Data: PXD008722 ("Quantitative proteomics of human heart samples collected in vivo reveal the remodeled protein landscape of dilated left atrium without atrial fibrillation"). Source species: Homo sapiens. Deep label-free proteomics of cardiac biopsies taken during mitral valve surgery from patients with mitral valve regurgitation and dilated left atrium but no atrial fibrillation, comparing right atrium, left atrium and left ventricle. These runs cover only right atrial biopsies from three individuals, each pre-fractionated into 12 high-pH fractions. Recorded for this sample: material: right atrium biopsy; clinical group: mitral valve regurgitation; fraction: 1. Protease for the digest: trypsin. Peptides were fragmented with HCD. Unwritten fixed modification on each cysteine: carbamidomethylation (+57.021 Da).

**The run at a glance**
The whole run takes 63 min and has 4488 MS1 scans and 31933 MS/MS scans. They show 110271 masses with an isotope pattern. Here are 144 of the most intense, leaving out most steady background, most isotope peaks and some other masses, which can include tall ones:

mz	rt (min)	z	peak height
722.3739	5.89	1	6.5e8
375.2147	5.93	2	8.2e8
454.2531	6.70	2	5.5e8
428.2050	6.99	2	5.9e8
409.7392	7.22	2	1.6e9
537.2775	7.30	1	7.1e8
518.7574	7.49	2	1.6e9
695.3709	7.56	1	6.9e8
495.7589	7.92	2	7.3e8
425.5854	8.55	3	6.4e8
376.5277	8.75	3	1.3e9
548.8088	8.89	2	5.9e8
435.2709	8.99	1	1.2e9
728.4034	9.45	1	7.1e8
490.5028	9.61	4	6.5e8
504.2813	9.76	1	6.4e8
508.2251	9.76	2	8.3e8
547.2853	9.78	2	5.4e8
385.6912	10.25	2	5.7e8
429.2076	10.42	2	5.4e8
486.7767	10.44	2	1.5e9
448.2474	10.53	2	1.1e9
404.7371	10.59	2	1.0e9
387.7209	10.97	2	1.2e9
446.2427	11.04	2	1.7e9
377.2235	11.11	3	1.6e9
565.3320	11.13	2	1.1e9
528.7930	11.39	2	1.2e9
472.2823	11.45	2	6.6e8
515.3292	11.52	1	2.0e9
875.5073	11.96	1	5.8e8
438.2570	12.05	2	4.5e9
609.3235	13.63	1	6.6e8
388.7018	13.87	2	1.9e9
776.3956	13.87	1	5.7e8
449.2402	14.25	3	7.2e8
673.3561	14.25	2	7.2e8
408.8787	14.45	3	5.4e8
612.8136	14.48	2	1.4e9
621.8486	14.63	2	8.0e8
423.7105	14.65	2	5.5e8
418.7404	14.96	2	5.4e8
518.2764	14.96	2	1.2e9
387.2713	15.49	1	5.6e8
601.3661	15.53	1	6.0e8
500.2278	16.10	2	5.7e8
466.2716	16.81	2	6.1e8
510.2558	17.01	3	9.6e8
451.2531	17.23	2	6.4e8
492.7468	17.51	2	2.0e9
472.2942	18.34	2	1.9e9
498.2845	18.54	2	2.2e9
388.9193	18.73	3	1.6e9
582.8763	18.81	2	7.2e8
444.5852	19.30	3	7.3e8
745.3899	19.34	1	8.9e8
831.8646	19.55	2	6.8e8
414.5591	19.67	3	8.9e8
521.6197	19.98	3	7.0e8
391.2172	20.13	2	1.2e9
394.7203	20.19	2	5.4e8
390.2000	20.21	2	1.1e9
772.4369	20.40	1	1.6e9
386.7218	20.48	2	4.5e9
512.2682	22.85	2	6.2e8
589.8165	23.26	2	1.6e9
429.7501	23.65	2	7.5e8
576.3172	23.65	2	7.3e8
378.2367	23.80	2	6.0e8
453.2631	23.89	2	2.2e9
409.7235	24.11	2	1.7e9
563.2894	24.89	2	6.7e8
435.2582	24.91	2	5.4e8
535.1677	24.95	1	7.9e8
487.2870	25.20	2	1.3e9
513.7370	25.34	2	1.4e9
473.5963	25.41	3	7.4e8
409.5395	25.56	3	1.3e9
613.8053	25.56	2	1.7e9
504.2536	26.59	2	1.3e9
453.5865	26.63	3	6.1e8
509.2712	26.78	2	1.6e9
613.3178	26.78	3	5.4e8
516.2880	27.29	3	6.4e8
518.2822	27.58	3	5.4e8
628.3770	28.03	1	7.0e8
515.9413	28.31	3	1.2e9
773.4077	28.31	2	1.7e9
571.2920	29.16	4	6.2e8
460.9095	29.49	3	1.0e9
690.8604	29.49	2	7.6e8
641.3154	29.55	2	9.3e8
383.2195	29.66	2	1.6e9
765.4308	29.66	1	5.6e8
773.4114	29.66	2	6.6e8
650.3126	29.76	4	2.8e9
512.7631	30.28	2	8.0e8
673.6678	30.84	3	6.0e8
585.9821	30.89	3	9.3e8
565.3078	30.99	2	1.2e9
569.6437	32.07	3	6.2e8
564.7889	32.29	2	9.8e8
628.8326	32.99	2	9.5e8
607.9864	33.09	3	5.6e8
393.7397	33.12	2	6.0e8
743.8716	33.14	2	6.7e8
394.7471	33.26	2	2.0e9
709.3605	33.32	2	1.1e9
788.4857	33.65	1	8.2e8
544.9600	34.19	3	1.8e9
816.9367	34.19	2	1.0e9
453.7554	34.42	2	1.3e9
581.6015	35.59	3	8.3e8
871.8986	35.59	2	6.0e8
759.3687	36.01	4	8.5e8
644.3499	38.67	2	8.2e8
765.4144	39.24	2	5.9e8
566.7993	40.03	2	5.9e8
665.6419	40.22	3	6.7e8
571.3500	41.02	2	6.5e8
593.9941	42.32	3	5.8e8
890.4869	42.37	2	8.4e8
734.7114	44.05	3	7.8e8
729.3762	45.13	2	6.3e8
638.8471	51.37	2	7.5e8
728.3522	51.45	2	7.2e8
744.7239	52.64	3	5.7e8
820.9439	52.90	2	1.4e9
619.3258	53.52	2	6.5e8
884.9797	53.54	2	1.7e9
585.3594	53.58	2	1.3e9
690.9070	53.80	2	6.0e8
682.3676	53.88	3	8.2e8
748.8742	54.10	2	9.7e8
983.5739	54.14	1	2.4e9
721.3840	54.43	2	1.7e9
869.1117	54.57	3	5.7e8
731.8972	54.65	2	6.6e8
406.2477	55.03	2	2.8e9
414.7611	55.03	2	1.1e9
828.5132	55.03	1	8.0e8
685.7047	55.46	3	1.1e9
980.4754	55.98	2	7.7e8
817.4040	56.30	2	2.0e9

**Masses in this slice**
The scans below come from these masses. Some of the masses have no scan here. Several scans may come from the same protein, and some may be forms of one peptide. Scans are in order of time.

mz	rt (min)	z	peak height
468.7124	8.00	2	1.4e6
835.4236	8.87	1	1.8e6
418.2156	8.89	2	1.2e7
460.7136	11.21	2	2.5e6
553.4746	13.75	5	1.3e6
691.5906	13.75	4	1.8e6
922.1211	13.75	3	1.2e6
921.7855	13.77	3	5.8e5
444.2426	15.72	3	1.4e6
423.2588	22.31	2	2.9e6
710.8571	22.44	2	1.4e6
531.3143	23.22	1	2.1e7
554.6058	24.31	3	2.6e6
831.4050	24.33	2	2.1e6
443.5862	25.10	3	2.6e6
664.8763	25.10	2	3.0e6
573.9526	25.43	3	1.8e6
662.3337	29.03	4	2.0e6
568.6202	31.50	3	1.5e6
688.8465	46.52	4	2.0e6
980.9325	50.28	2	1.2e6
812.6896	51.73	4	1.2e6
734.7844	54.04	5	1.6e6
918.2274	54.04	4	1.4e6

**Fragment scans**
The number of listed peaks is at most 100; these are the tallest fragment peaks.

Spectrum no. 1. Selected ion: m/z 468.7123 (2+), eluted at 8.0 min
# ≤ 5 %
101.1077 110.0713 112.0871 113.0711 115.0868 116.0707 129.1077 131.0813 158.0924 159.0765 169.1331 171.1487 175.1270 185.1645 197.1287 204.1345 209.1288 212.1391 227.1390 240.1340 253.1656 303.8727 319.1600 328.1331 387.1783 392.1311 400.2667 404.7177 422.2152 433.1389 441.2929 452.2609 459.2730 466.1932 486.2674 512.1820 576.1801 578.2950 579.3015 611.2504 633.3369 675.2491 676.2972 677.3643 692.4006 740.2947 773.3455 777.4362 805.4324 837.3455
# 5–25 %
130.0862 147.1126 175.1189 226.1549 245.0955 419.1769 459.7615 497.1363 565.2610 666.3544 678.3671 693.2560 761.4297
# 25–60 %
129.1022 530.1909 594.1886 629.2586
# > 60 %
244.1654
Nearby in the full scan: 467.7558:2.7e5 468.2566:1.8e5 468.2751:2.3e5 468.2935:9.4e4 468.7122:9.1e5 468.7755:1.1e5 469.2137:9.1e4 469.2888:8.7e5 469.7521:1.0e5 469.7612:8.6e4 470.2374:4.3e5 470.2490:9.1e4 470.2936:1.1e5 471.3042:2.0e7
Fragment matches:
147.1126: y1 +K
244.1654: y2 +P
740.2947: y6
837.3455: y7 +P
419.1769: y7++
197.1287: b2 +VP
693.2560: b6
129.1022: y1-H2O
130.0862: y1-NH3
226.1549: y2-H2O
227.1390: y2-NH3
676.2972: y6-CH4SO
773.3455: y7-CH4SO
387.1783: y7-CH4SO++
629.2586: b6-CH4SO
675.2491: b6-H2O
169.1331: a2
392.1311: internal PM(+15.99)M(+15.99)
497.1363: internal M(+15.99)M(+15.99)SD
594.1886: internal PM(+15.99)M(+15.99)SD
101.1077: imm(K)
Possible peptides:
1. VPM(+15.99)M(+15.99)SDPK (confidence 0.99)

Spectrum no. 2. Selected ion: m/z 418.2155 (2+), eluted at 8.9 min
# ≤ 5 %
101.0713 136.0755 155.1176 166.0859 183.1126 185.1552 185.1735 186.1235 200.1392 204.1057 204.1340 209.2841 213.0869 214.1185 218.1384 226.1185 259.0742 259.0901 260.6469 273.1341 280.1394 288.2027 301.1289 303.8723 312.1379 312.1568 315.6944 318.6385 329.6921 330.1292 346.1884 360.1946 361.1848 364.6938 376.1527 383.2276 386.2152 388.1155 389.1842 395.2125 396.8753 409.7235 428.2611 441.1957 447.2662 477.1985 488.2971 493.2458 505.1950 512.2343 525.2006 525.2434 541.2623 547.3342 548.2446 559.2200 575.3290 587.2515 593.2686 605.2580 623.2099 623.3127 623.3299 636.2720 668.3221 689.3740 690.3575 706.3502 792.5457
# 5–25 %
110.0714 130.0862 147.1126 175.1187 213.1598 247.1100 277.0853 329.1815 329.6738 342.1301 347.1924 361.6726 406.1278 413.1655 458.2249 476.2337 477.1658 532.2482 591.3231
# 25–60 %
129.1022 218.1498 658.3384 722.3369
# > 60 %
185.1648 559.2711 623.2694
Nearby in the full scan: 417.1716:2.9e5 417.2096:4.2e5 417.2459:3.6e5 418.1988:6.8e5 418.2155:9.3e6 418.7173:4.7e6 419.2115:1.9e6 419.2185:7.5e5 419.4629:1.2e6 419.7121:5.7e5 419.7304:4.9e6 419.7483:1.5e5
Fragment matches:
147.1126: y1 +K
218.1498: y2 +A
347.1924: y3 +E
476.2337: y4 +E
623.2694: y5 +M(+15.99)
312.1379: y5++
722.3369: y6 +V
361.6726: y6++
213.1598: b2 +LV
360.1946: b3 +M(+15.99)
129.1022: y1-H2O
130.0862: y1-NH3
200.1392: y2-H2O
329.1815: y3-H2O
458.2249: y4-H2O
559.2711: y5-CH4SO
605.2580: y5-H2O
280.1394: y5-CH4SO++
658.3384: y6-CH4SO
329.6738: y6-CH4SO++
185.1648: a2
386.2152: parent-CH4SO++
247.1100: internal VM(+15.99)
259.0742: internal M(+15.99)E-H2O
259.0901: internal EE
277.0853: internal M(+15.99)E
330.1292: internal EEA
376.1527: internal VM(+15.99)E
388.1155: internal M(+15.99)EE-H2O
406.1278: internal M(+15.99)EE
477.1658: internal M(+15.99)EEA
505.1950: internal VM(+15.99)EE
Possible peptides:
1. LVM(+15.99)EEAK (confidence 0.99)

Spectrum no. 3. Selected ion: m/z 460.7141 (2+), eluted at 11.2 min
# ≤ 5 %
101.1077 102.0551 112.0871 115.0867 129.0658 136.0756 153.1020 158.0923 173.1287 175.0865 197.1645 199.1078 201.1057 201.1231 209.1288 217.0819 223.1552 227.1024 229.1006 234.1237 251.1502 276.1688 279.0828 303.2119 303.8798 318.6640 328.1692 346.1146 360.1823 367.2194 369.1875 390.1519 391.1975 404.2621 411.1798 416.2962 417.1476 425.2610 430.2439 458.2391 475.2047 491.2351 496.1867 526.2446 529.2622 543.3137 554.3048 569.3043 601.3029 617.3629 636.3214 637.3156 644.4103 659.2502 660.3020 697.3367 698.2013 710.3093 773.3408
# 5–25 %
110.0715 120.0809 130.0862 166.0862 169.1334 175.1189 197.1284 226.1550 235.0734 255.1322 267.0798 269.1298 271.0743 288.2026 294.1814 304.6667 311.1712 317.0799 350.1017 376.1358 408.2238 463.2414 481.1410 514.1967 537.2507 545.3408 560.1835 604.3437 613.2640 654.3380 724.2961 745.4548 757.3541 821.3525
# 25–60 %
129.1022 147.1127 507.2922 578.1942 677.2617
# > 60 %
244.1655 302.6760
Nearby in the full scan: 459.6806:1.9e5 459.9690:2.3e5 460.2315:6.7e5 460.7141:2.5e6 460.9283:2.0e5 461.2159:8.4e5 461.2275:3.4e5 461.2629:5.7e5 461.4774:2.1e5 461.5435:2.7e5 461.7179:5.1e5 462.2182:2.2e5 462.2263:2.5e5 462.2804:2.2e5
Compared with scan 1, this peptide measures about 16.00 Da lighter. Recurring here: that scan's b2, y1 and y2. Moved by the same mass, divided by the ion's charge: scan 1's b6 to 677.2617, y6 to 724.2961, y7 to 821.3525, y7++ to 411.1798.
Fragment matches:
147.1127: y1 +K
244.1655: y2 +P
724.2961: y6
821.3525: y7 +P
411.1798: y7++
197.1284: b2 +VP
328.1692: b3 +M
475.2047: b4 +M(+15.99)
677.2617: b6 +SD
129.1022: y1-H2O
130.0862: y1-NH3
226.1550: y2-H2O
529.2622: y5-CH4SO
660.3020: y6-CH4SO
757.3541: y7-CH4SO
613.2640: b6-CH4SO
659.2502: b6-H2O
169.1334: a2
350.1017: internal M(+15.99)SD
376.1358: internal PMM(+15.99)
481.1410: internal MM(+15.99)SD
578.1942: internal PMM(+15.99)SD
101.1077: imm(K)
Possible peptides:
1. VPMM(+15.99)SDPK (confidence 0.85)
2. VPM(+15.99)MSDPK (confidence 0.15)
Likely co-fragmented peptide: HRNEVTVELRK (3+), giving y2 303.2119, y3 416.2962, b4 537.2507, y4 545.3408, b5 636.3214, y5 644.4103, y6 745.4548

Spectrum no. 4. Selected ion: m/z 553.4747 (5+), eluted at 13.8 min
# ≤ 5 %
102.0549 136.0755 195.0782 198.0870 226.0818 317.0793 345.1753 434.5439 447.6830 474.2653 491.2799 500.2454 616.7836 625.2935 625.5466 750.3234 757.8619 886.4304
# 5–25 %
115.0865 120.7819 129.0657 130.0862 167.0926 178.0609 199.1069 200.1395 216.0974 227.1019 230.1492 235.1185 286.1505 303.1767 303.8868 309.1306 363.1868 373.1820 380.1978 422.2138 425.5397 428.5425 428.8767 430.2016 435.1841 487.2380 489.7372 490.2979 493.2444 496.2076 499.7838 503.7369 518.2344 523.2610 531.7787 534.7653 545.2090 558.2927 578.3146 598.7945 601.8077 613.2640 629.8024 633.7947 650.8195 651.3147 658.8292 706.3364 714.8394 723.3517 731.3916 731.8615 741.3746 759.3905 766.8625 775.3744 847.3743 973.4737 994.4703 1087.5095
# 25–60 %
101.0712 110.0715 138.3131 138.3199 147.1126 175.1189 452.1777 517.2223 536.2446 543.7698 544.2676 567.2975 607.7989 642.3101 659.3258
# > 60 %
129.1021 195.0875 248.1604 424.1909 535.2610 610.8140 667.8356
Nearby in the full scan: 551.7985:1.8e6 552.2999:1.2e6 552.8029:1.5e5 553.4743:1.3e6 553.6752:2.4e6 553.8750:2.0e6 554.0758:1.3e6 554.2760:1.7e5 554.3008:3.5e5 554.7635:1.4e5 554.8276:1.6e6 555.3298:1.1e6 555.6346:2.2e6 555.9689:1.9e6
Fragment matches:
147.1126: y1 +K
248.1604: y2 +T
363.1868: y3 +D
491.2799: y4 +K
578.3146: y5 +S
474.2653: y8++ +RNV
531.7787: y9++ +D
567.2975: y10++ +A
610.8140: y11++ +S
667.8356: y12++ +N
731.8615: y13++ +Q
775.3744: y14++ +S
195.0875: b2 +GH
309.1306: b3 +N
422.2138: b4 +I
759.3905: b7 +LSH
380.1978: b7++
286.1505: b8+++ +P
493.2444: b9++ +E
543.7698: b10++ +T
607.7989: b11++ +Q
651.3147: b12++ +S
434.5439: b12+++
129.1021: y1-H2O
130.0862: y1-NH3
230.1492: y2-H2O
345.1753: y3-H2O
523.2610: y9-NH3++
558.2927: y10-H2O++
601.8077: y11-H2O++
658.8292: y12-H2O++
659.3258: y12-NH3++
723.3517: y13-NH3++
766.8625: y14-NH3++
994.4703: y18-NH3++
741.3746: b7-H2O
534.7653: b10-H2O++
535.2610: b10-NH3++
598.7945: b11-H2O++
642.3101: b12-H2O++
706.3364: b13-H2O++
167.0926: a2
731.3916: a7
198.0870: internal QS-H2O
199.1069: internal PE-CO
216.0974: internal QS
227.1019: internal PE
235.1185: internal HP
430.2016: internal SADR
101.0712: imm(Q)
102.0549: imm(E)
110.0715: imm(H)
544.2676: b10++ iso1
Possible peptides:
1. GHNILSHPETQSQNSADRNVSKDTK (confidence 0.99)

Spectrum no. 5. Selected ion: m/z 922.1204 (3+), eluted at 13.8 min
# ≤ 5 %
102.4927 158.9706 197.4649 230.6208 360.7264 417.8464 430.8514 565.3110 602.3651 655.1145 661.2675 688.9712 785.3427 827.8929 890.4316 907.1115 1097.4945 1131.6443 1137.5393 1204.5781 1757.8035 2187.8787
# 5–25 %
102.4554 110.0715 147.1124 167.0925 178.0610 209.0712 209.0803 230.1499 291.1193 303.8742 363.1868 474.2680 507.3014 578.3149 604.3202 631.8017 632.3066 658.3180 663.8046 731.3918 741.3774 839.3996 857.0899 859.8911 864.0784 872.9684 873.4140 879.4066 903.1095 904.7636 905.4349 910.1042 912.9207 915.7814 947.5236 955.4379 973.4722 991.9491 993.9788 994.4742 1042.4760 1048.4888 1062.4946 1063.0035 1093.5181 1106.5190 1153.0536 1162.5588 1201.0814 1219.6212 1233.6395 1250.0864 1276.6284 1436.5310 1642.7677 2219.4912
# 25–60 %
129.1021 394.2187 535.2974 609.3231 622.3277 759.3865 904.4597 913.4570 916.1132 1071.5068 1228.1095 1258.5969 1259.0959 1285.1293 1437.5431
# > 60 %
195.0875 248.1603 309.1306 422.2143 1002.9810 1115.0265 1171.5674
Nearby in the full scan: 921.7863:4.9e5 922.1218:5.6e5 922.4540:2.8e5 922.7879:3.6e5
Fragment matches:
147.1124: y1 +K
248.1603: y2 +T
363.1868: y3 +D
578.3149: y5 +SK
947.5236: y8 +RNV
474.2680: y8++
1002.9810: y18++
1071.5068: y19++ +H
1115.0265: y20++ +S
1171.5674: y21++ +L
1228.1095: y22++ +I
1285.1293: y23++ +N
857.0899: y23+++
195.0875: b2 +GH
309.1306: b3 +N
422.2143: b4 +I
535.2974: b5 +L
622.3277: b6 +S
759.3865: b7 +H
1093.5181: b20++
1201.0814: b22++ +SK
1258.5969: b23++ +D
129.1021: y1-H2O
230.1499: y2-H2O
993.9788: y18-H2O++
994.4742: y18-NH3++
1063.0035: y19-NH3++
1106.5190: y20-NH3++
1162.5588: y21-H2O++
1276.6284: y23-NH3++
291.1193: b3-H2O
604.3202: b6-H2O
741.3774: b7-H2O
1250.0864: b23-NH3++
167.0925: a2
394.2187: a4
507.3014: a5
731.3918: a7
915.7814: parent-H2O+++
916.1132: parent-NH3+++
110.0715: imm(H)
1259.0959: b23++ iso1
Possible peptides:
1. GHNILSHPETQSQNSADRNVSKDTK via the M+1 peak (confidence 0.99)

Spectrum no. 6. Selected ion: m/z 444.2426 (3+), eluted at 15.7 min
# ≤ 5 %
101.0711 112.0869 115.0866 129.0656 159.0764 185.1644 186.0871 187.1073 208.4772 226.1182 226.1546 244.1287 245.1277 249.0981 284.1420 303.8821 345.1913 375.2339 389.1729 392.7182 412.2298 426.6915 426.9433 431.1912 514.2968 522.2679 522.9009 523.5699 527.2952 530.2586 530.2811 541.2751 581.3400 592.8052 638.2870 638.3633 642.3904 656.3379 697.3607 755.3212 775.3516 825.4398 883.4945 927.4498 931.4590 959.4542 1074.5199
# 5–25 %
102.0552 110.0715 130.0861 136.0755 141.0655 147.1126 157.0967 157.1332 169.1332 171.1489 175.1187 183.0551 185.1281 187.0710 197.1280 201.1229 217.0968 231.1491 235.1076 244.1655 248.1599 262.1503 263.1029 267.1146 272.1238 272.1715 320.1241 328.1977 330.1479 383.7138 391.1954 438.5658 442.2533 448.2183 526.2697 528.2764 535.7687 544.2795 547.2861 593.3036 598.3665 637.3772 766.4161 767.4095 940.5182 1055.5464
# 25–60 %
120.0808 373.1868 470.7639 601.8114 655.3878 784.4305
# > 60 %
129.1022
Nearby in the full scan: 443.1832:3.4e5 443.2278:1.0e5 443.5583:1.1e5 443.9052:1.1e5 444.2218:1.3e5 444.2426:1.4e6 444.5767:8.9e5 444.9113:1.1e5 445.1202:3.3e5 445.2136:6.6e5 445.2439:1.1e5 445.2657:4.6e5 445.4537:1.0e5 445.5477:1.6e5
Fragment matches:
147.1126: y1 +K
244.1655: y2 +P
598.3665: y5 +PRT
655.3878: y6 +G
328.1977: y6++
784.4305: y7 +E
392.7182: y7++
883.4945: y8 +V
442.2533: y8++
940.5182: y9 +G
470.7639: y9++
1055.5464: y10 +D
528.2764: y10++
601.8114: y11++ +F
391.1954: b3 +KFD
448.2183: b4 +G
547.2861: b5 +V
544.2795: b10++
592.8052: b11++ +P
129.1022: y1-H2O
130.0861: y1-NH3
226.1546: y2-H2O
581.3400: y5-NH3
637.3772: y6-H2O
638.3633: y6-NH3
766.4161: y7-H2O
767.4095: y7-NH3
383.7138: y7-H2O++
593.3036: y11-NH3++
373.1868: b3-H2O
431.1912: b4-NH3
530.2586: b5-NH3
535.7687: b10-NH3++
438.5658: parent-NH3+++
157.0967: internal GV
159.0764: internal EG-CO
187.0710: internal EG
235.1076: internal FD-CO
263.1029: internal FD
272.1238: internal DGV
320.1241: internal FDG
412.2298: internal GPRT
102.0552: imm(E)
112.0869: imm(R-NH3)
120.0808: imm(F)
Possible peptides:
1. KFDGVEGPRTPK (confidence 0.99)

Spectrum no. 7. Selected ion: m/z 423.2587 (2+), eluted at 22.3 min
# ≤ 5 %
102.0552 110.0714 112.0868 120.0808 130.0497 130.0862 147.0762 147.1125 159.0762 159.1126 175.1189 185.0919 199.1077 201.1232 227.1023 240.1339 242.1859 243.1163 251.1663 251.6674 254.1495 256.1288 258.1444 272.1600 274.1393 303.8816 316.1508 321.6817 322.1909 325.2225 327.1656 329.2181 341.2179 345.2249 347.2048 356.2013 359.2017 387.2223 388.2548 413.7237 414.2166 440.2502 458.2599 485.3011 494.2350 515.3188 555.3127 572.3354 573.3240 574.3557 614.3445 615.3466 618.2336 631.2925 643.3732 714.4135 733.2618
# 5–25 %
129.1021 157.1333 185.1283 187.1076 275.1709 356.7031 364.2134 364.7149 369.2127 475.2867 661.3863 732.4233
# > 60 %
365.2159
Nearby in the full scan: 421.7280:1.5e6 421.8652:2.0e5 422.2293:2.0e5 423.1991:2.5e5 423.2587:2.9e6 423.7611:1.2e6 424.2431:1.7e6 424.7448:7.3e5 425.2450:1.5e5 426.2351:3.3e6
Fragment matches:
147.0762: y1 +Q
275.1709: y2 +K
388.2548: y3 +L
475.2867: y4 +S
574.3557: y5 +V
661.3863: y6 +S
732.4233: y7 +A
185.1283: b2 +LA
272.1600: b3 +S
458.2599: b5 +VS
130.0497: y1-NH3
258.1444: y2-NH3
643.3732: y6-H2O
322.1909: y6-H2O++
714.4135: y7-H2O
254.1495: b3-H2O
440.2502: b5-H2O
341.2179: b7-H2O++
157.1333: a2
256.1288: internal SVS-H2O
274.1393: internal SVS
329.2181: internal SLK
387.2223: internal SVSL
Possible peptides:
1. LASVSLKQ (confidence 0.99)

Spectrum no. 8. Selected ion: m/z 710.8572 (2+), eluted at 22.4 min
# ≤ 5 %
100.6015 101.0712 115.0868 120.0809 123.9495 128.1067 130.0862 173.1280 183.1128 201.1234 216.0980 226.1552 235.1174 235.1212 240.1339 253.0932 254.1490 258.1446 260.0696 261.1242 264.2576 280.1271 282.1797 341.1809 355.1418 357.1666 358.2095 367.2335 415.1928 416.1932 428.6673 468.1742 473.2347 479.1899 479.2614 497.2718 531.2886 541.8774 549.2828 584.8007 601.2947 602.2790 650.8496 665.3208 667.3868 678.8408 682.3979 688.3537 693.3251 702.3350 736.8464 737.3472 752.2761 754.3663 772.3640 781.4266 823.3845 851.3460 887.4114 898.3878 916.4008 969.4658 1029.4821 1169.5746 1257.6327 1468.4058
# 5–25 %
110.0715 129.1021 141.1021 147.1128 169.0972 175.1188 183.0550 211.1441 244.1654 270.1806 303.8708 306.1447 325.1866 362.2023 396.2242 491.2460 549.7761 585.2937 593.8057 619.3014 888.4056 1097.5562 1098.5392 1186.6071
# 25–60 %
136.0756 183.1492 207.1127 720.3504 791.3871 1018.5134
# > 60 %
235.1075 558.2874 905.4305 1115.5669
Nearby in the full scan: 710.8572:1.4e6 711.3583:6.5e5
Fragment matches:
147.1128: y1 +K
362.2023: y3 +SQ
491.2460: y4 +E
619.3014: y5 +Q
720.3504: y6 +T
791.3871: y7 +A
905.4305: y8 +N
1018.5134: y9 +L
1115.5669: y10 +P
558.2874: y10++
1186.6071: y11 +A
593.8057: y11++
1257.6327: y12 +A
235.1075: b2 +YA
306.1447: b3 +A
129.1021: y1-H2O
130.0862: y1-NH3
258.1446: y2-NH3
473.2347: y4-H2O
601.2947: y5-H2O
602.2790: y5-NH3
887.4114: y8-H2O
888.4056: y8-NH3
1097.5562: y10-H2O
1098.5392: y10-NH3
549.2828: y10-H2O++
549.7761: y10-NH3++
1169.5746: y11-NH3
584.8007: y11-H2O++
585.2937: y11-NH3++
207.1127: a2
141.1021: internal AP-CO
169.0972: internal AP
183.1492: internal PL-CO
211.1441: internal PL
216.0980: internal SQ
240.1339: internal AAP
282.1797: internal APL
325.1866: internal PLN
396.2242: internal APLN
415.1928: internal NATQ
497.2718: internal PLNAT
101.0712: imm(Q)
136.0756: imm(Y)
Possible peptides:
1. YAAPLNATQESQK (confidence 0.99)

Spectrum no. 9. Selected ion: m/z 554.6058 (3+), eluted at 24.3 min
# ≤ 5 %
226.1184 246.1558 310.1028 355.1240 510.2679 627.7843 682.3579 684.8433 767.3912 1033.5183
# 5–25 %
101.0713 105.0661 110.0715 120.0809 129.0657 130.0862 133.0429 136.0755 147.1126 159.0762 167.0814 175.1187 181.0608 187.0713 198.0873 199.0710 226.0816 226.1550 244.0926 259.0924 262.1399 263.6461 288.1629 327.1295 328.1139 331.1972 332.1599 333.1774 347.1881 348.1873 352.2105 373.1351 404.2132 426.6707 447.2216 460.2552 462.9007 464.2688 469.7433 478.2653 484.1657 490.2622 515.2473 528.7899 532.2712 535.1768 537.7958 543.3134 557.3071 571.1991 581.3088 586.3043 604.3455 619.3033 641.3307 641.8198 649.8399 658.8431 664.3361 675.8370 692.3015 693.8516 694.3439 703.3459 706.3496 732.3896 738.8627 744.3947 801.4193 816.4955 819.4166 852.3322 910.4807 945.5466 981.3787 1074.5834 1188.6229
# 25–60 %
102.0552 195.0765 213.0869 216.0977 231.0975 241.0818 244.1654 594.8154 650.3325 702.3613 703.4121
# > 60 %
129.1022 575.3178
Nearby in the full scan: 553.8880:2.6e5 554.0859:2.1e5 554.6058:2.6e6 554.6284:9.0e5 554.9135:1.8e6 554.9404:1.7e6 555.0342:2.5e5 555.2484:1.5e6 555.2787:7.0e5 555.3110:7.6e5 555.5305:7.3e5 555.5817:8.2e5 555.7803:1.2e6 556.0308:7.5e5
Fragment matches:
147.1126: y1 +K
244.1654: y2 +P
331.1972: y3 +S
478.2653: y4 +F
575.3178: y5 +P
288.1629: y5++
703.4121: y6 +K
352.2105: y6++
816.4955: y7 +I
945.5466: y8 +E
1074.5834: y9 +E
537.7958: y9++
1188.6229: y10 +N
594.8154: y10++
658.8431: y11++ +Q
702.3613: y12++ +S
259.0924: b2 +EE
129.1022: y1-H2O
130.0862: y1-NH3
226.1550: y2-H2O
460.2552: y4-H2O
557.3071: y5-H2O
464.2688: y8-H2O++
528.7899: y9-H2O++
586.3043: y10-NH3++
649.8399: y11-H2O++
650.3325: y11-NH3++
693.8516: y12-NH3++
241.0818: b2-H2O
328.1139: b3-H2O
571.1991: b5-NH3
102.0552: a1
231.0975: a2
198.0873: internal SQ-H2O
216.0977: internal SQ
226.0816: internal NE-H2O
244.0926: internal NE
332.1599: internal PFS
355.1240: internal NEE-H2O
373.1351: internal NEE
101.0713: imm(Q)
120.0809: imm(F)
Possible peptides:
1. EESQNEEIKPFSPK (confidence 0.99)
Likely co-fragmented peptide: YKAAFTECCQAADK (3+), giving y2 262.1399, y3 333.1774, y4 404.2132, y5 532.2712, b5 581.3088, b6 682.3579, y6 692.3015, y7 852.3322, y8 981.3787

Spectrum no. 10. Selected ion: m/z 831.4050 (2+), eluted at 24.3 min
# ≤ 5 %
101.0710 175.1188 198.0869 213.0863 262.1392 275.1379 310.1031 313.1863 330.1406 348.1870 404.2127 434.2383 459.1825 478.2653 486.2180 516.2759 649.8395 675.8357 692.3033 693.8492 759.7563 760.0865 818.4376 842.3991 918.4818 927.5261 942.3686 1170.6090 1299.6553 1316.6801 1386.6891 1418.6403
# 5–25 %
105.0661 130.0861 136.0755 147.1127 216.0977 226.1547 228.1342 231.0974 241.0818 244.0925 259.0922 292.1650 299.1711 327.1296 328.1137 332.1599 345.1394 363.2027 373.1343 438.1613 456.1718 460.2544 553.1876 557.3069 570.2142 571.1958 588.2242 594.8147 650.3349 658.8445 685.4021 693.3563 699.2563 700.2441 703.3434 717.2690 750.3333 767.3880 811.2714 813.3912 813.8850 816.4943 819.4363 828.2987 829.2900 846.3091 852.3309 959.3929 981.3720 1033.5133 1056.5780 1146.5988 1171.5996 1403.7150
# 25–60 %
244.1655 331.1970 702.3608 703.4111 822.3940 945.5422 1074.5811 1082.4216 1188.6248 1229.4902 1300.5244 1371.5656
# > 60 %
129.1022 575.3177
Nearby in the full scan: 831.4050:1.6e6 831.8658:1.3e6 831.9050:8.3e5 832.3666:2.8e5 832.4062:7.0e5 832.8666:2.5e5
Same neutral mass as scan 9, in a different charge state and at about the same time. Shared peaks include that scan's y6, y7, y8, y9, y10, y10++, y11++ and y12++.
Fragment matches:
147.1127: y1 +K
244.1655: y2 +P
331.1970: y3 +S
478.2653: y4 +F
575.3177: y5 +P
703.4111: y6 +K
816.4943: y7 +I
945.5422: y8 +E
1074.5811: y9 +E
1188.6248: y10 +N
594.8147: y10++
1316.6801: y11 +Q
658.8445: y11++
1403.7150: y12 +S
702.3608: y12++
259.0922: b2 +EE
588.2242: b5 +SQN
717.2690: b6 +E
846.3091: b7 +E
959.3929: b8 +I
1418.6403: b12
129.1022: y1-H2O
130.0861: y1-NH3
226.1547: y2-H2O
313.1863: y3-H2O
460.2544: y4-H2O
557.3069: y5-H2O
685.4021: y6-H2O
927.5261: y8-H2O
1056.5780: y9-H2O
1170.6090: y10-H2O
1171.5996: y10-NH3
1299.6553: y11-NH3
649.8395: y11-H2O++
650.3349: y11-NH3++
1386.6891: y12-NH3
693.3563: y12-H2O++
693.8492: y12-NH3++
241.0818: b2-H2O
328.1137: b3-H2O
456.1718: b4-H2O
570.2142: b5-H2O
571.1958: b5-NH3
699.2563: b6-H2O
700.2441: b6-NH3
828.2987: b7-H2O
829.2900: b7-NH3
942.3686: b8-NH3
231.0974: a2
822.3940: parent-H2O++
198.0869: internal SQ-H2O
216.0977: internal SQ
244.0925: internal NE
327.1296: internal ESQ-H2O
330.1406: internal SQN
332.1599: internal PFS
345.1394: internal ESQ
373.1343: internal NEE
459.1825: internal ESQN
486.2180: internal NEEI
101.0710: imm(Q)
Possible peptides:
1. EESQNEEIKPFSPK (confidence 0.99)
Likely co-fragmented peptide: YKAAFTECCQAADK (2+), giving y2 262.1392, b2 292.1650, b3 363.2027, y4 404.2127, b4 434.2383, y6 692.3033, y7 852.3309, y8 981.3720, y9 1082.4216, y10 1229.4902, y11 1300.5244, y12 1371.5656

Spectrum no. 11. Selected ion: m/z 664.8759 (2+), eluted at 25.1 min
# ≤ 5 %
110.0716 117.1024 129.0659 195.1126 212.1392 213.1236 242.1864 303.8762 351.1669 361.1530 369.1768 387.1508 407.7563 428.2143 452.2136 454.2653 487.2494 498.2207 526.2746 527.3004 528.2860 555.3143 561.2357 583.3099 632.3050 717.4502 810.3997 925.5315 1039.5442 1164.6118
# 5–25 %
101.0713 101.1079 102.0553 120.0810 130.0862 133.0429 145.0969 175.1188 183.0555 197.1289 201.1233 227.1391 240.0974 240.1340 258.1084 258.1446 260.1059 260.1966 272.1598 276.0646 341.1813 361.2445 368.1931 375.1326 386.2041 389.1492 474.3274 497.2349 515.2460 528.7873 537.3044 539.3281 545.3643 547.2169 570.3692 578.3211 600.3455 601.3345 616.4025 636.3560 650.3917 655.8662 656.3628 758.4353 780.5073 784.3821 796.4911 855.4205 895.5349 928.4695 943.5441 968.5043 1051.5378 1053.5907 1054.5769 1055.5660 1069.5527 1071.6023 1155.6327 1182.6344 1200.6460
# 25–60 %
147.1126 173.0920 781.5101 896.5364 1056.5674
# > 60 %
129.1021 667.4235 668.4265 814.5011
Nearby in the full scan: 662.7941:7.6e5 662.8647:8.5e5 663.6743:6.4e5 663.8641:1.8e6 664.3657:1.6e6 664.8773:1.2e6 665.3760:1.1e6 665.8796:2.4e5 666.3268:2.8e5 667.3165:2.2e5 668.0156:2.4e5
Fragment matches:
147.1126: y1 +K
260.1966: y2 +L
361.2445: y3 +T
474.3274: y4 +L
545.3643: y5 +A
616.4025: y6 +A
717.4502: y7 +T
814.5011: y8 +P
407.7563: y8++
943.5441: y9 +E
1071.6023: y10 +Q
1200.6460: y11 +E
258.1446: b2 +KE
386.2041: b3 +Q
515.2460: b4 +E
784.3821: b7 +PTA
855.4205: b8 +A
428.2143: b8++
968.5043: b9 +L
1069.5527: b10 +T
1182.6344: b11 +L
129.1021: y1-H2O
130.0862: y1-NH3
242.1864: y2-H2O
796.4911: y8-H2O
925.5315: y9-H2O
1053.5907: y10-H2O
1054.5769: y10-NH3
527.3004: y10-H2O++
240.1340: b2-H2O
368.1931: b3-H2O
369.1768: b3-NH3
497.2349: b4-H2O
498.2207: b4-NH3
1051.5378: b10-H2O
526.2746: b10-H2O++
583.3099: b11-NH3++
101.1079: a1
487.2494: a4
655.8662: parent-H2O++
656.3628: parent-NH3++
341.1813: internal PTAA
387.1508: internal EQE
454.2653: internal PTAAL
555.3143: internal PTAALT
101.0713: imm(Q)
102.0553: imm(E)
Possible peptides:
1. KEQEPTAALTLK (confidence 0.99)
Likely co-fragmented peptide: TAVCDIPPRGLK (2+), giving b2 173.0920, b3 272.1598, b5 547.2169, y5 570.3692, y6 667.4235, y7 780.5073, y8 895.5349, y9 1055.5660

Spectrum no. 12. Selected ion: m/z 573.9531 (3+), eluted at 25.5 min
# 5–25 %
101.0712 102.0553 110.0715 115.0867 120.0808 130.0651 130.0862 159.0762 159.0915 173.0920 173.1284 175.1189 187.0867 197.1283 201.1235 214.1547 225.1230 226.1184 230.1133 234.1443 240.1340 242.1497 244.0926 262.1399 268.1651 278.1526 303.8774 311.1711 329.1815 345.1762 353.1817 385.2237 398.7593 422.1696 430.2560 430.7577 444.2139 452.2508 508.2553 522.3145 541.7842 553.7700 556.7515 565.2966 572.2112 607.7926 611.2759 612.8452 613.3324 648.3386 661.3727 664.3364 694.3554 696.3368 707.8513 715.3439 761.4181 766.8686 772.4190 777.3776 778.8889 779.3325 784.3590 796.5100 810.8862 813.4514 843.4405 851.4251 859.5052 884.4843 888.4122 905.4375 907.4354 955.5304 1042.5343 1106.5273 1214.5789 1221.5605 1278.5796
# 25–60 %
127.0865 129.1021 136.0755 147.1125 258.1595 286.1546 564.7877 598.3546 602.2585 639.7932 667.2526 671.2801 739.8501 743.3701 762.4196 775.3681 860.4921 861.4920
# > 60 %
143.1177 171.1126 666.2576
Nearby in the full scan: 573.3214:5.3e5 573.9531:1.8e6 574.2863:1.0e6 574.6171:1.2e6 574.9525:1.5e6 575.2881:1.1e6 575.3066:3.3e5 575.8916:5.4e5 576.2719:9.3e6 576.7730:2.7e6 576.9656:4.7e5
Fragment matches:
147.1125: y1 +K
262.1399: y2 +D
422.1696: y3 +C
666.2576: y5 +PM(+15.99)
907.4354: y7 +KL
1106.5273: y9 +AQ
553.7700: y9++
1221.5605: y10 +N(+0.98)
1278.5796: y11 +G
639.7932: y11++
696.3368: y12++ +I
739.8501: y13++ +S
775.3681: y14++ +A
810.8862: y15++ +A
171.1126: b2 +VA
242.1497: b3 +A
329.1815: b4 +S
129.1021: y1-H2O
130.0862: y1-NH3
602.2585: y5-CH4SO
715.3439: y6-CH4SO
843.4405: y7-CH4SO
1042.5343: y9-CH4SO
1214.5789: y11-CH4SO
607.7926: y11-CH4SO++
664.3364: y12-CH4SO++
707.8513: y13-CH4SO++
743.3701: y14-CH4SO++
778.8889: y15-CH4SO++
311.1711: b4-H2O
143.1177: a2
214.1547: a3
230.1133: internal AAS
244.0926: internal GN(+0.98)A
101.0712: imm(Q)
Possible peptides:
1. VAASIGN(+0.98)AQKLPM(+15.99)CDK (confidence 0.95)

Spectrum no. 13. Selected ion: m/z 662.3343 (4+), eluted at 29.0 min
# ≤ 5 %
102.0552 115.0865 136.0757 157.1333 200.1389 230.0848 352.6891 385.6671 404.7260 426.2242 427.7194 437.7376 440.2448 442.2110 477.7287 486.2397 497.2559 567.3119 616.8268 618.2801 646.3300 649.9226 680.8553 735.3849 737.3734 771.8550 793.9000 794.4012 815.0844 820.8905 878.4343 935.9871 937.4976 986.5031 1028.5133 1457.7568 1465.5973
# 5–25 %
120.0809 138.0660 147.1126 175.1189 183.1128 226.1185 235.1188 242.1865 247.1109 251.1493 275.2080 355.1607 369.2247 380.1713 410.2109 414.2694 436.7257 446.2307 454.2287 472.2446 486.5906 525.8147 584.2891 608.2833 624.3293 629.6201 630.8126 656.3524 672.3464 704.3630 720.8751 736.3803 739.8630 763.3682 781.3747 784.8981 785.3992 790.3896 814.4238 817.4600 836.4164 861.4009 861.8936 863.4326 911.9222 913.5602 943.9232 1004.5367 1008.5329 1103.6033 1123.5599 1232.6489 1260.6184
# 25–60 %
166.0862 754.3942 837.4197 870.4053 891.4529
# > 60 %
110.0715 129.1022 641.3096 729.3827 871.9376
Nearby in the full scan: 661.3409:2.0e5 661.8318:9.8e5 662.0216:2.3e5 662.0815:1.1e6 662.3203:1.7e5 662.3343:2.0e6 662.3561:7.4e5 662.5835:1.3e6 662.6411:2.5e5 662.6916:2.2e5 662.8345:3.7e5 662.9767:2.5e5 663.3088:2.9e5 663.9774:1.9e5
Fragment matches:
175.1189: y1 +R
426.2242: y3 +HN
497.2559: y4 +A
584.2891: y5 +S
641.3096: y6 +G
754.3942: y7 +I
891.4529: y8 +H
446.2307: y8++
1004.5367: y9 +L
1103.6033: y10 +V
1232.6489: y11 +E
616.8268: y11++
680.8553: y12++ +Q
1457.7568: y13 +P
729.3827: y13++
486.5906: y13+++
793.9000: y14++ +E
837.4197: y15++ +S
986.5031: y18++ +NLA
836.4164: y22+++
235.1188: b2 +HP
486.2397: b8++
820.8905: b14++
736.3803: y7-H2O
737.3734: y7-NH3
672.3464: y12-NH3++
720.8751: y13-NH3++
784.8981: y14-H2O++
380.1713: b3-H2O
385.6671: b6-NH3++
442.2110: b7-NH3++
477.7287: b8-NH3++
226.1185: internal PQ
251.1493: internal LH
355.1607: internal EPQ
454.2287: internal PQEV
567.3119: internal PQEVL
102.0552: imm(E)
110.0715: imm(H)
136.0757: imm(Y)
785.3992: y14-H2O++ iso1
794.4012: y14++ iso1
Possible peptides:
1. HPYKM(+15.99)NLASEPQEVLHIGSAHNR via the M+2 peak (confidence 0.99)

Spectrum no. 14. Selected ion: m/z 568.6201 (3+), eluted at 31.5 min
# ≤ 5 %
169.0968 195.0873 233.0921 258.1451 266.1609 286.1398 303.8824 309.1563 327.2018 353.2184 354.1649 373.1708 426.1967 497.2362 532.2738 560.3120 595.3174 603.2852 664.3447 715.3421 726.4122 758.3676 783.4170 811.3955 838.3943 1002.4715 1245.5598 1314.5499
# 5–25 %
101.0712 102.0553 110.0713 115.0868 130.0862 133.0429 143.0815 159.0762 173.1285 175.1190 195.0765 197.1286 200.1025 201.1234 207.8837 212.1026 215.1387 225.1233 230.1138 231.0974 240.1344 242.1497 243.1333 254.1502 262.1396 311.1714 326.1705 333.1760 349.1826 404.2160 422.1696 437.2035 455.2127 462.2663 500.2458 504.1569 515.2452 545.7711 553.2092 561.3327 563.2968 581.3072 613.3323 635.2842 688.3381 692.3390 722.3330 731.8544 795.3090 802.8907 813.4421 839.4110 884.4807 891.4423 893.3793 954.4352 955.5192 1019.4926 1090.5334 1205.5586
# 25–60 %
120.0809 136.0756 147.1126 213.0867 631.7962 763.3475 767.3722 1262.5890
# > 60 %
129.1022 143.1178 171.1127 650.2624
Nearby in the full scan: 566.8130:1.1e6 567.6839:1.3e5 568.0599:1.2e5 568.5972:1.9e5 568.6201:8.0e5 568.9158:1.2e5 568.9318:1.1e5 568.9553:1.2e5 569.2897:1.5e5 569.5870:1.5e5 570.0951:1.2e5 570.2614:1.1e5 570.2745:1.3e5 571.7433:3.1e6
Relative to scan 12, this peptide measures about 16.00 Da lighter. Shared peaks include scan 12's b2, b3, y1, y2 and y3. Moved by the same mass, divided by the ion's charge: that scan's y5 to 650.2624, y7 to 891.4423, y9 to 1090.5334, y9++ to 545.7711, y10 to 1205.5586.
Fragment matches:
147.1126: y1 +K
262.1396: y2 +D
422.1696: y3 +C
553.2092: y4 +M
650.2624: y5 +P
763.3475: y6 +L
891.4423: y7 +K
1019.4926: y8 +Q
1090.5334: y9 +A
545.7711: y9++
1205.5586: y10 +N(+0.98)
603.2852: y10++
1262.5890: y11 +G
631.7962: y11++
688.3381: y12++ +I
731.8544: y13++ +S
767.3722: y14++ +A
802.8907: y15++ +A
171.1127: b2 +VA
242.1497: b3 +A
129.1022: y1-H2O
130.0862: y1-NH3
373.1708: y6-H2O++
1002.4715: y8-NH3
1245.5598: y11-NH3
758.3676: y14-H2O++
311.1714: b4-H2O
143.1178: a2
115.0868: internal AA-CO
143.0815: internal AA
159.0762: internal AS
173.1285: internal SI-CO
200.1025: internal AQ
201.1234: internal SI
212.1026: internal AAS-H2O
230.1138: internal AAS
240.1344: internal SIG-H2O
258.1451: internal SIG
286.1398: internal IGN(+0.98)
504.1569: internal PMCD
101.0712: imm(Q)
133.0429: imm(C(cam))
Possible peptides:
1. VAASIGN(+0.98)AQKLPMCDK (confidence 0.99)

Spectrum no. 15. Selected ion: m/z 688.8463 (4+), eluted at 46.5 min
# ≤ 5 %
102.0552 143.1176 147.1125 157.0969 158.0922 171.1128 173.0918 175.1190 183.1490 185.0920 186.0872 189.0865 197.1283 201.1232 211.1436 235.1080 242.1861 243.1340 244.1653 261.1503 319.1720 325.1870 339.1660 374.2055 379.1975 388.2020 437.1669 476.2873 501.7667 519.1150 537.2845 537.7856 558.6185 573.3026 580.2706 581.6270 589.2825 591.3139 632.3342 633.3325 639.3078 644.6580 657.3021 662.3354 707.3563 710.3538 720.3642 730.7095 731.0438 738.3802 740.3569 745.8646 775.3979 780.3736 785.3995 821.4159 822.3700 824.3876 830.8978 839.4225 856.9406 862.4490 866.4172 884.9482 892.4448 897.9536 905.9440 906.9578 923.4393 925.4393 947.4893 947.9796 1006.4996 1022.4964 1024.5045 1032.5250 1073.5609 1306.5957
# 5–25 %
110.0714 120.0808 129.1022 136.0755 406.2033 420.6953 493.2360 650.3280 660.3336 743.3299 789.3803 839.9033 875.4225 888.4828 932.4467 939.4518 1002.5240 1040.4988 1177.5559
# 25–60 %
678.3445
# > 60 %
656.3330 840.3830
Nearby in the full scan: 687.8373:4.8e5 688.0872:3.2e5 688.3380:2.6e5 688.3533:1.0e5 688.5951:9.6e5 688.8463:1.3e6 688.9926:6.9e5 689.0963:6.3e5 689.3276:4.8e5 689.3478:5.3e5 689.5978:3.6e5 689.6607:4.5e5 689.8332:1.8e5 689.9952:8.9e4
Fragment matches:
175.1190: y1 +R
319.1720: y3 +SG
406.2033: y4 +S
493.2360: y5 +S
743.3299: y7 +SY
840.3830: y8 +P
420.6953: y8++
939.4518: y9 +V
1040.4988: y10 +T
1177.5559: y11 +H
589.2825: y11++
1306.5957: y12 +E
745.8646: y14++ +AL
789.3803: y15++ +S
839.9033: y16++ +T
875.4225: y17++ +A
932.4467: y18++ +N
242.1861: b2 +KI
476.2873: b4 +YA
591.3139: b5 +D
678.3445: b6 +S
775.3979: b7 +P
388.2020: b7++
888.4828: b8 +L
1002.5240: b9 +N
501.7667: b9++
1073.5609: b10 +A
537.2845: b10++
906.9578: b17++
158.0922: y1-NH3
822.3700: y8-H2O
1022.4964: y10-H2O
780.3736: y15-H2O++
830.8978: y16-H2O++
866.4172: y17-H2O++
923.4393: y18-H2O++
573.3026: b5-H2O
660.3336: b6-H2O
379.1975: b7-H2O++
897.9536: b17-H2O++
947.4893: b18-H2O++
947.9796: b18-NH3++
157.0969: internal SP-CO
173.0918: internal AT
183.1490: internal PL-CO
185.0920: internal SP
186.0872: internal NA
189.0865: internal TS
197.1283: internal VP
201.1232: internal TV
211.1436: internal PL
235.1080: internal YA
243.1340: internal LE
325.1870: internal PLN
437.1669: internal YADS
102.0552: imm(E)
110.0714: imm(H)
136.0755: imm(Y)
537.7856: b10++ iso1
Possible peptides:
1. KIYADSPLNATSALEHTVPSYSSSGR via the M+1 peak (confidence 0.99)

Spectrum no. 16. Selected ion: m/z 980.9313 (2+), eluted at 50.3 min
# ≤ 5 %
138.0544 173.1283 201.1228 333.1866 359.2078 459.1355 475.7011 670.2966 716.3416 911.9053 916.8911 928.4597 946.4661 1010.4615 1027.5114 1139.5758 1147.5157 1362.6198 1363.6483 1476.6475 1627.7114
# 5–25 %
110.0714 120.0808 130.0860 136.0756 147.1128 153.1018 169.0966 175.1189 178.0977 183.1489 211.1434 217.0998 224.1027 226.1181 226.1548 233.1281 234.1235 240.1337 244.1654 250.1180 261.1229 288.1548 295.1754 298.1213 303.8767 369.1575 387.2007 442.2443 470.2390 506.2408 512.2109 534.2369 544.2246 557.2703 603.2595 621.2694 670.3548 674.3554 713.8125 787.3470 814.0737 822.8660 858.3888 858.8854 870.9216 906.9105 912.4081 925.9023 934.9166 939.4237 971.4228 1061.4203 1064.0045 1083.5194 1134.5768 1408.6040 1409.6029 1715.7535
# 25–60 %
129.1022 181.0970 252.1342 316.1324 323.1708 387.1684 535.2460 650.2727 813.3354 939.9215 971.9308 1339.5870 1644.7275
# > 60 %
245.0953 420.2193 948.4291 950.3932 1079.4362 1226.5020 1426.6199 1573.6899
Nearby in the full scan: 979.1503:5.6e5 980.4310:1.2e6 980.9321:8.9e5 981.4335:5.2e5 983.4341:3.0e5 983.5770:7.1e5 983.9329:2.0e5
Fragment matches:
175.1189: y1 +R
333.1866: y3 +SA
420.2193: y4 +S
535.2460: y5 +D
650.2727: y6 +D
813.3354: y7 +Y
950.3932: y8 +H
475.7011: y8++
1079.4362: y9 +E
1226.5020: y10 +F
1339.5870: y11 +L
670.2966: y11++
1426.6199: y12 +S
713.8125: y12++
1573.6899: y13 +F
787.3470: y13++
1644.7275: y14 +A
822.8660: y14++
1715.7535: y15 +A
858.3888: y15++
906.9105: y16++ +P
245.0953: b2 +M(+15.99)P
316.1324: b3 +A
387.1684: b4 +A
534.2369: b5 +F
621.2694: b6 +S
1010.4615: b9 +LFE
1147.5157: b10 +H
1061.4203: y9-H2O
1408.6040: y12-H2O
1409.6029: y12-NH3
1627.7114: y14-NH3
181.0970: b2-CH4SO
252.1342: b3-CH4SO
298.1213: b3-H2O
323.1708: b4-CH4SO
369.1575: b4-H2O
470.2390: b5-CH4SO
557.2703: b6-CH4SO
603.2595: b6-H2O
670.3548: b7-CH4SO
716.3416: b7-H2O
946.4661: b9-CH4SO
1083.5194: b10-CH4SO
1476.6475: b13-CH4SO
217.0998: a2
506.2408: a5
948.4291: parent-CH4SO++
971.4228: parent-H2O++
169.0966: internal PA
173.1283: internal SL-CO
201.1228: internal SL
240.1337: internal PAA
387.2007: internal PAAF
110.0714: imm(H)
120.0808: imm(F)
136.0756: imm(Y)
858.8854: y15++ iso1
971.9308: parent-H2O++ iso1
Possible peptides:
1. M(+15.99)PAAFSLFEHYDDSSAR via the M+1 peak (confidence 0.99)

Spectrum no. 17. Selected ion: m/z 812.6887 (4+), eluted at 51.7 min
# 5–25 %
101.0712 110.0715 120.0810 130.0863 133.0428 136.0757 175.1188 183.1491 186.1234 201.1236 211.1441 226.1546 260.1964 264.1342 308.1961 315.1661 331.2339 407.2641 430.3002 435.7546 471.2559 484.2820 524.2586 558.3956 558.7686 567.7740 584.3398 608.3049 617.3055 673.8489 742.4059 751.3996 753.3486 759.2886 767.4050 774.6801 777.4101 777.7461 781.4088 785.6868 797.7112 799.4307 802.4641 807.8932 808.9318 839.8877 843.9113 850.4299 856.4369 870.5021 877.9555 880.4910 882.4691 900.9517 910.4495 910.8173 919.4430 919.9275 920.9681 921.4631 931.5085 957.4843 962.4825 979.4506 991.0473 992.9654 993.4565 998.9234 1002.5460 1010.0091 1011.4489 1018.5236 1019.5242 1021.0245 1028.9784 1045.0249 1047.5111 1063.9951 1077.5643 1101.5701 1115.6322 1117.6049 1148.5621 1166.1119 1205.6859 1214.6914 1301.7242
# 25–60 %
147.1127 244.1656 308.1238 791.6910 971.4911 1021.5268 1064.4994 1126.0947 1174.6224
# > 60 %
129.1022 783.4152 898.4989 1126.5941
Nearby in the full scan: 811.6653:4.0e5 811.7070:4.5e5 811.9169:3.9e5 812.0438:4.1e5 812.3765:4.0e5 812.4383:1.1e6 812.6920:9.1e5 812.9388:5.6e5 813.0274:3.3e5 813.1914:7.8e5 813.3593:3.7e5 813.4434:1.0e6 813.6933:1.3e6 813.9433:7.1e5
Fragment matches:
147.1127: y1 +K
260.1964: y2 +I
331.2339: y3 +A
430.3002: y4 +V
558.3956: y5 +K
802.4641: y7 +ED
931.5085: y8 +E
1002.5460: y9 +A
1115.6322: y10 +L
1214.6914: y11 +V
1301.7242: y12 +S
920.9681: y17++
971.4911: y18++ +T
1021.0245: y19++ +V
1077.5643: y20++ +L
1126.0947: y21++ +P
1174.6224: y22++ +P
783.4152: y22+++
471.2559: b5
584.3398: b6 +L
898.4989: b10
1205.6859: b13 +PPL
130.0863: y1-NH3
962.4825: y18-H2O++
1166.1119: y22-NH3++
767.4050: b9-H2O
880.4910: b10-H2O
129.1022: a2
870.5021: a10
183.1491: internal LP-CO
186.1234: internal GK
201.1236: internal VT
211.1441: internal LP
308.1961: internal LPP
315.1661: internal KGE
407.2641: internal PPLV
110.0715: imm(H)
921.4631: y17++ iso1
1021.5268: y19++ iso1
1126.5941: y21++ iso1
Possible peptides:
1. VGKGELGSGLPPLVTSADEHSVLAEEDKVAIK via the M+2 peak (confidence 0.99)

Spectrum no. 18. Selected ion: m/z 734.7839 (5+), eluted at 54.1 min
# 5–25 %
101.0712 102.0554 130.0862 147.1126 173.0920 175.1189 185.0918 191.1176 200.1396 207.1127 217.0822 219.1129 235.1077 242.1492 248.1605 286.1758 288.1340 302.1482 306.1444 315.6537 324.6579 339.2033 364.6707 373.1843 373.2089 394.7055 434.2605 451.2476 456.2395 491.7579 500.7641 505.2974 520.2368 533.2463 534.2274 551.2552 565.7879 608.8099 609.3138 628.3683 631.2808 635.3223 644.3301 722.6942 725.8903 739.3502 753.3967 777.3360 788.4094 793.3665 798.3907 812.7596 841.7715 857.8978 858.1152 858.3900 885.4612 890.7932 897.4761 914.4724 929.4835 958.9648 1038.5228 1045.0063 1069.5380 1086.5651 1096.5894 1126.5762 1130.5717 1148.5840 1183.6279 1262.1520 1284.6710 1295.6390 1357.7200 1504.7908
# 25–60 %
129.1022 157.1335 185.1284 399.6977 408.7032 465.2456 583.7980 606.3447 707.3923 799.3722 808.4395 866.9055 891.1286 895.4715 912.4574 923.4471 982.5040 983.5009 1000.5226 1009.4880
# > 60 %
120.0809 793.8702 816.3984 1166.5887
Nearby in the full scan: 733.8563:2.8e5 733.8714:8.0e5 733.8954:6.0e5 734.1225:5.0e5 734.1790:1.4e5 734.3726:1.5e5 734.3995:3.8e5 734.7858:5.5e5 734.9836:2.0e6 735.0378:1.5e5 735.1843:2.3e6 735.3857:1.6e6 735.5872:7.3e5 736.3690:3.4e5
Fragment matches:
147.1126: y1 +K
248.1605: y2 +T
434.2605: y4 +SV
505.2974: y5 +A
606.3447: y6 +T
707.3923: y7 +T
808.4395: y8 +T
895.4715: y9 +S
982.5040: y10 +S
491.7579: y10++
1069.5380: y11 +S
1166.5887: y12 +P
583.7980: y12++
1295.6390: y13 +E
897.4761: y17++
1126.5762: y21++
812.7596: y23+++ +AL
1262.1520: y24++ +S
841.7715: y24+++
890.7932: y25+++ +F
914.4724: y26+++ +A
551.2552: b5
324.6579: b6++ +P
373.1843: b7++ +P
816.3984: b8 +A
408.7032: b8++
929.4835: b9 +L
465.2456: b9++
1000.5226: b10 +A
500.7641: b10++
753.3967: b15++
129.1022: y1-H2O
130.0862: y1-NH3
1148.5840: y12-H2O
533.2463: b5-H2O
534.2274: b5-NH3
631.2808: b6-NH3
315.6537: b6-H2O++
364.6707: b7-NH3++
798.3907: b8-H2O
799.3722: b8-NH3
399.6977: b8-H2O++
912.4574: b9-NH3
456.2395: b9-H2O++
983.5009: b10-NH3
1130.5717: b11-NH3
565.7879: b11-NH3++
608.8099: b12-H2O++
644.3301: b13-H2O++
101.0712: a1
200.1396: a2
788.4094: a8
157.1335: internal AL-CO
173.0920: internal TA
185.0918: internal PS
185.1284: internal AL
191.1176: internal AF-CO
207.1127: internal FS-CO
217.0822: internal SE
219.1129: internal AF
235.1077: internal FS
288.1340: internal AFS-H2O
306.1444: internal AFS
102.0554: imm(E)
120.0809: imm(F)
891.1286: y25+++ iso1
Possible peptides:
1. QVEHGPPALAFSALSEEIKKEIEPSSSTTTASVTK (confidence 0.99)

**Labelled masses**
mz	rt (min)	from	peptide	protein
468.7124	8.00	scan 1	VPM(+15.99)M(+15.99)SDPK	SERPINF1
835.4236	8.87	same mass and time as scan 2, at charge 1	LVM(+15.99)EEAK	CMYA5
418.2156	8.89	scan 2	LVM(+15.99)EEAK	CMYA5
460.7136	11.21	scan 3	VPMM(+15.99)SDPK (site uncertain)	SERPINF1
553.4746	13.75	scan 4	GHNILSHPETQSQNSADRNVSKDTK	CMYA5
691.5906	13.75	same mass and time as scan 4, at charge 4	GHNILSHPETQSQNSADRNVSKDTK	CMYA5
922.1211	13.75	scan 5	GHNILSHPETQSQNSADRNVSKDTK via the M+1 peak	CMYA5
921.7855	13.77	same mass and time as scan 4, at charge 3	GHNILSHPETQSQNSADRNVSKDTK	CMYA5
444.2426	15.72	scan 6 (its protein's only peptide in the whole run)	KFDGVEGPRTPK	LARP1 (rests on one peptide)
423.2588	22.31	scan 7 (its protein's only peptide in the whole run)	LASVSLKQ	QRSL1 (rests on one peptide)
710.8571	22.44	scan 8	YAAPLNATQESQK	CMYA5
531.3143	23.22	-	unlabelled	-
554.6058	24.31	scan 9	EESQNEEIKPFSPK	CMYA5
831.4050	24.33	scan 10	EESQNEEIKPFSPK	CMYA5
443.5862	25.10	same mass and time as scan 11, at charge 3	KEQEPTAALTLK	CMYA5
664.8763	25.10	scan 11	KEQEPTAALTLK	CMYA5
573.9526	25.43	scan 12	VAASIGN(+0.98)AQKLPM(+15.99)CDK	PDLIM1
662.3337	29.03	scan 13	HPYKM(+15.99)NLASEPQEVLHIGSAHNR via the M+2 peak	PDLIM1
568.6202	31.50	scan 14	VAASIGN(+0.98)AQKLPMCDK	PDLIM1
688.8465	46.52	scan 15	KIYADSPLNATSALEHTVPSYSSSGR via the M+1 peak	CMYA5
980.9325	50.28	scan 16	M(+15.99)PAAFSLFEHYDDSSAR via the M+1 peak	CMYA5
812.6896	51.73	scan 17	VGKGELGSGLPPLVTSADEHSVLAEEDKVAIK via the M+2 peak	CMYA5
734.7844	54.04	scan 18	QVEHGPPALAFSALSEEIKKEIEPSSSTTTASVTK	CMYA5
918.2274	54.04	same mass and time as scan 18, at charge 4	QVEHGPPALAFSALSEEIKKEIEPSSSTTTASVTK	CMYA5

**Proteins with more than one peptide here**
- Scans 2, 4, 5, 8, 9, 10, 11, 15, 16, 17 and 18: 9 peptides of Cardiomyopathy-associated protein 5 (CMYA5, Q8N3K9). These scans cover residues 325-350, 801-813, 1182-1193, 1326-1360, 1391-1422, 1706-1719, 2327-2333, 3121-3145 and 3678-3694 of its 4069 residues.
- Scans 12, 13 and 14: 2 peptides of PDZ and LIM domain protein 1 (PDLIM1, O00151). These scans cover residues 100-122 and 247-262 of its 329 residues.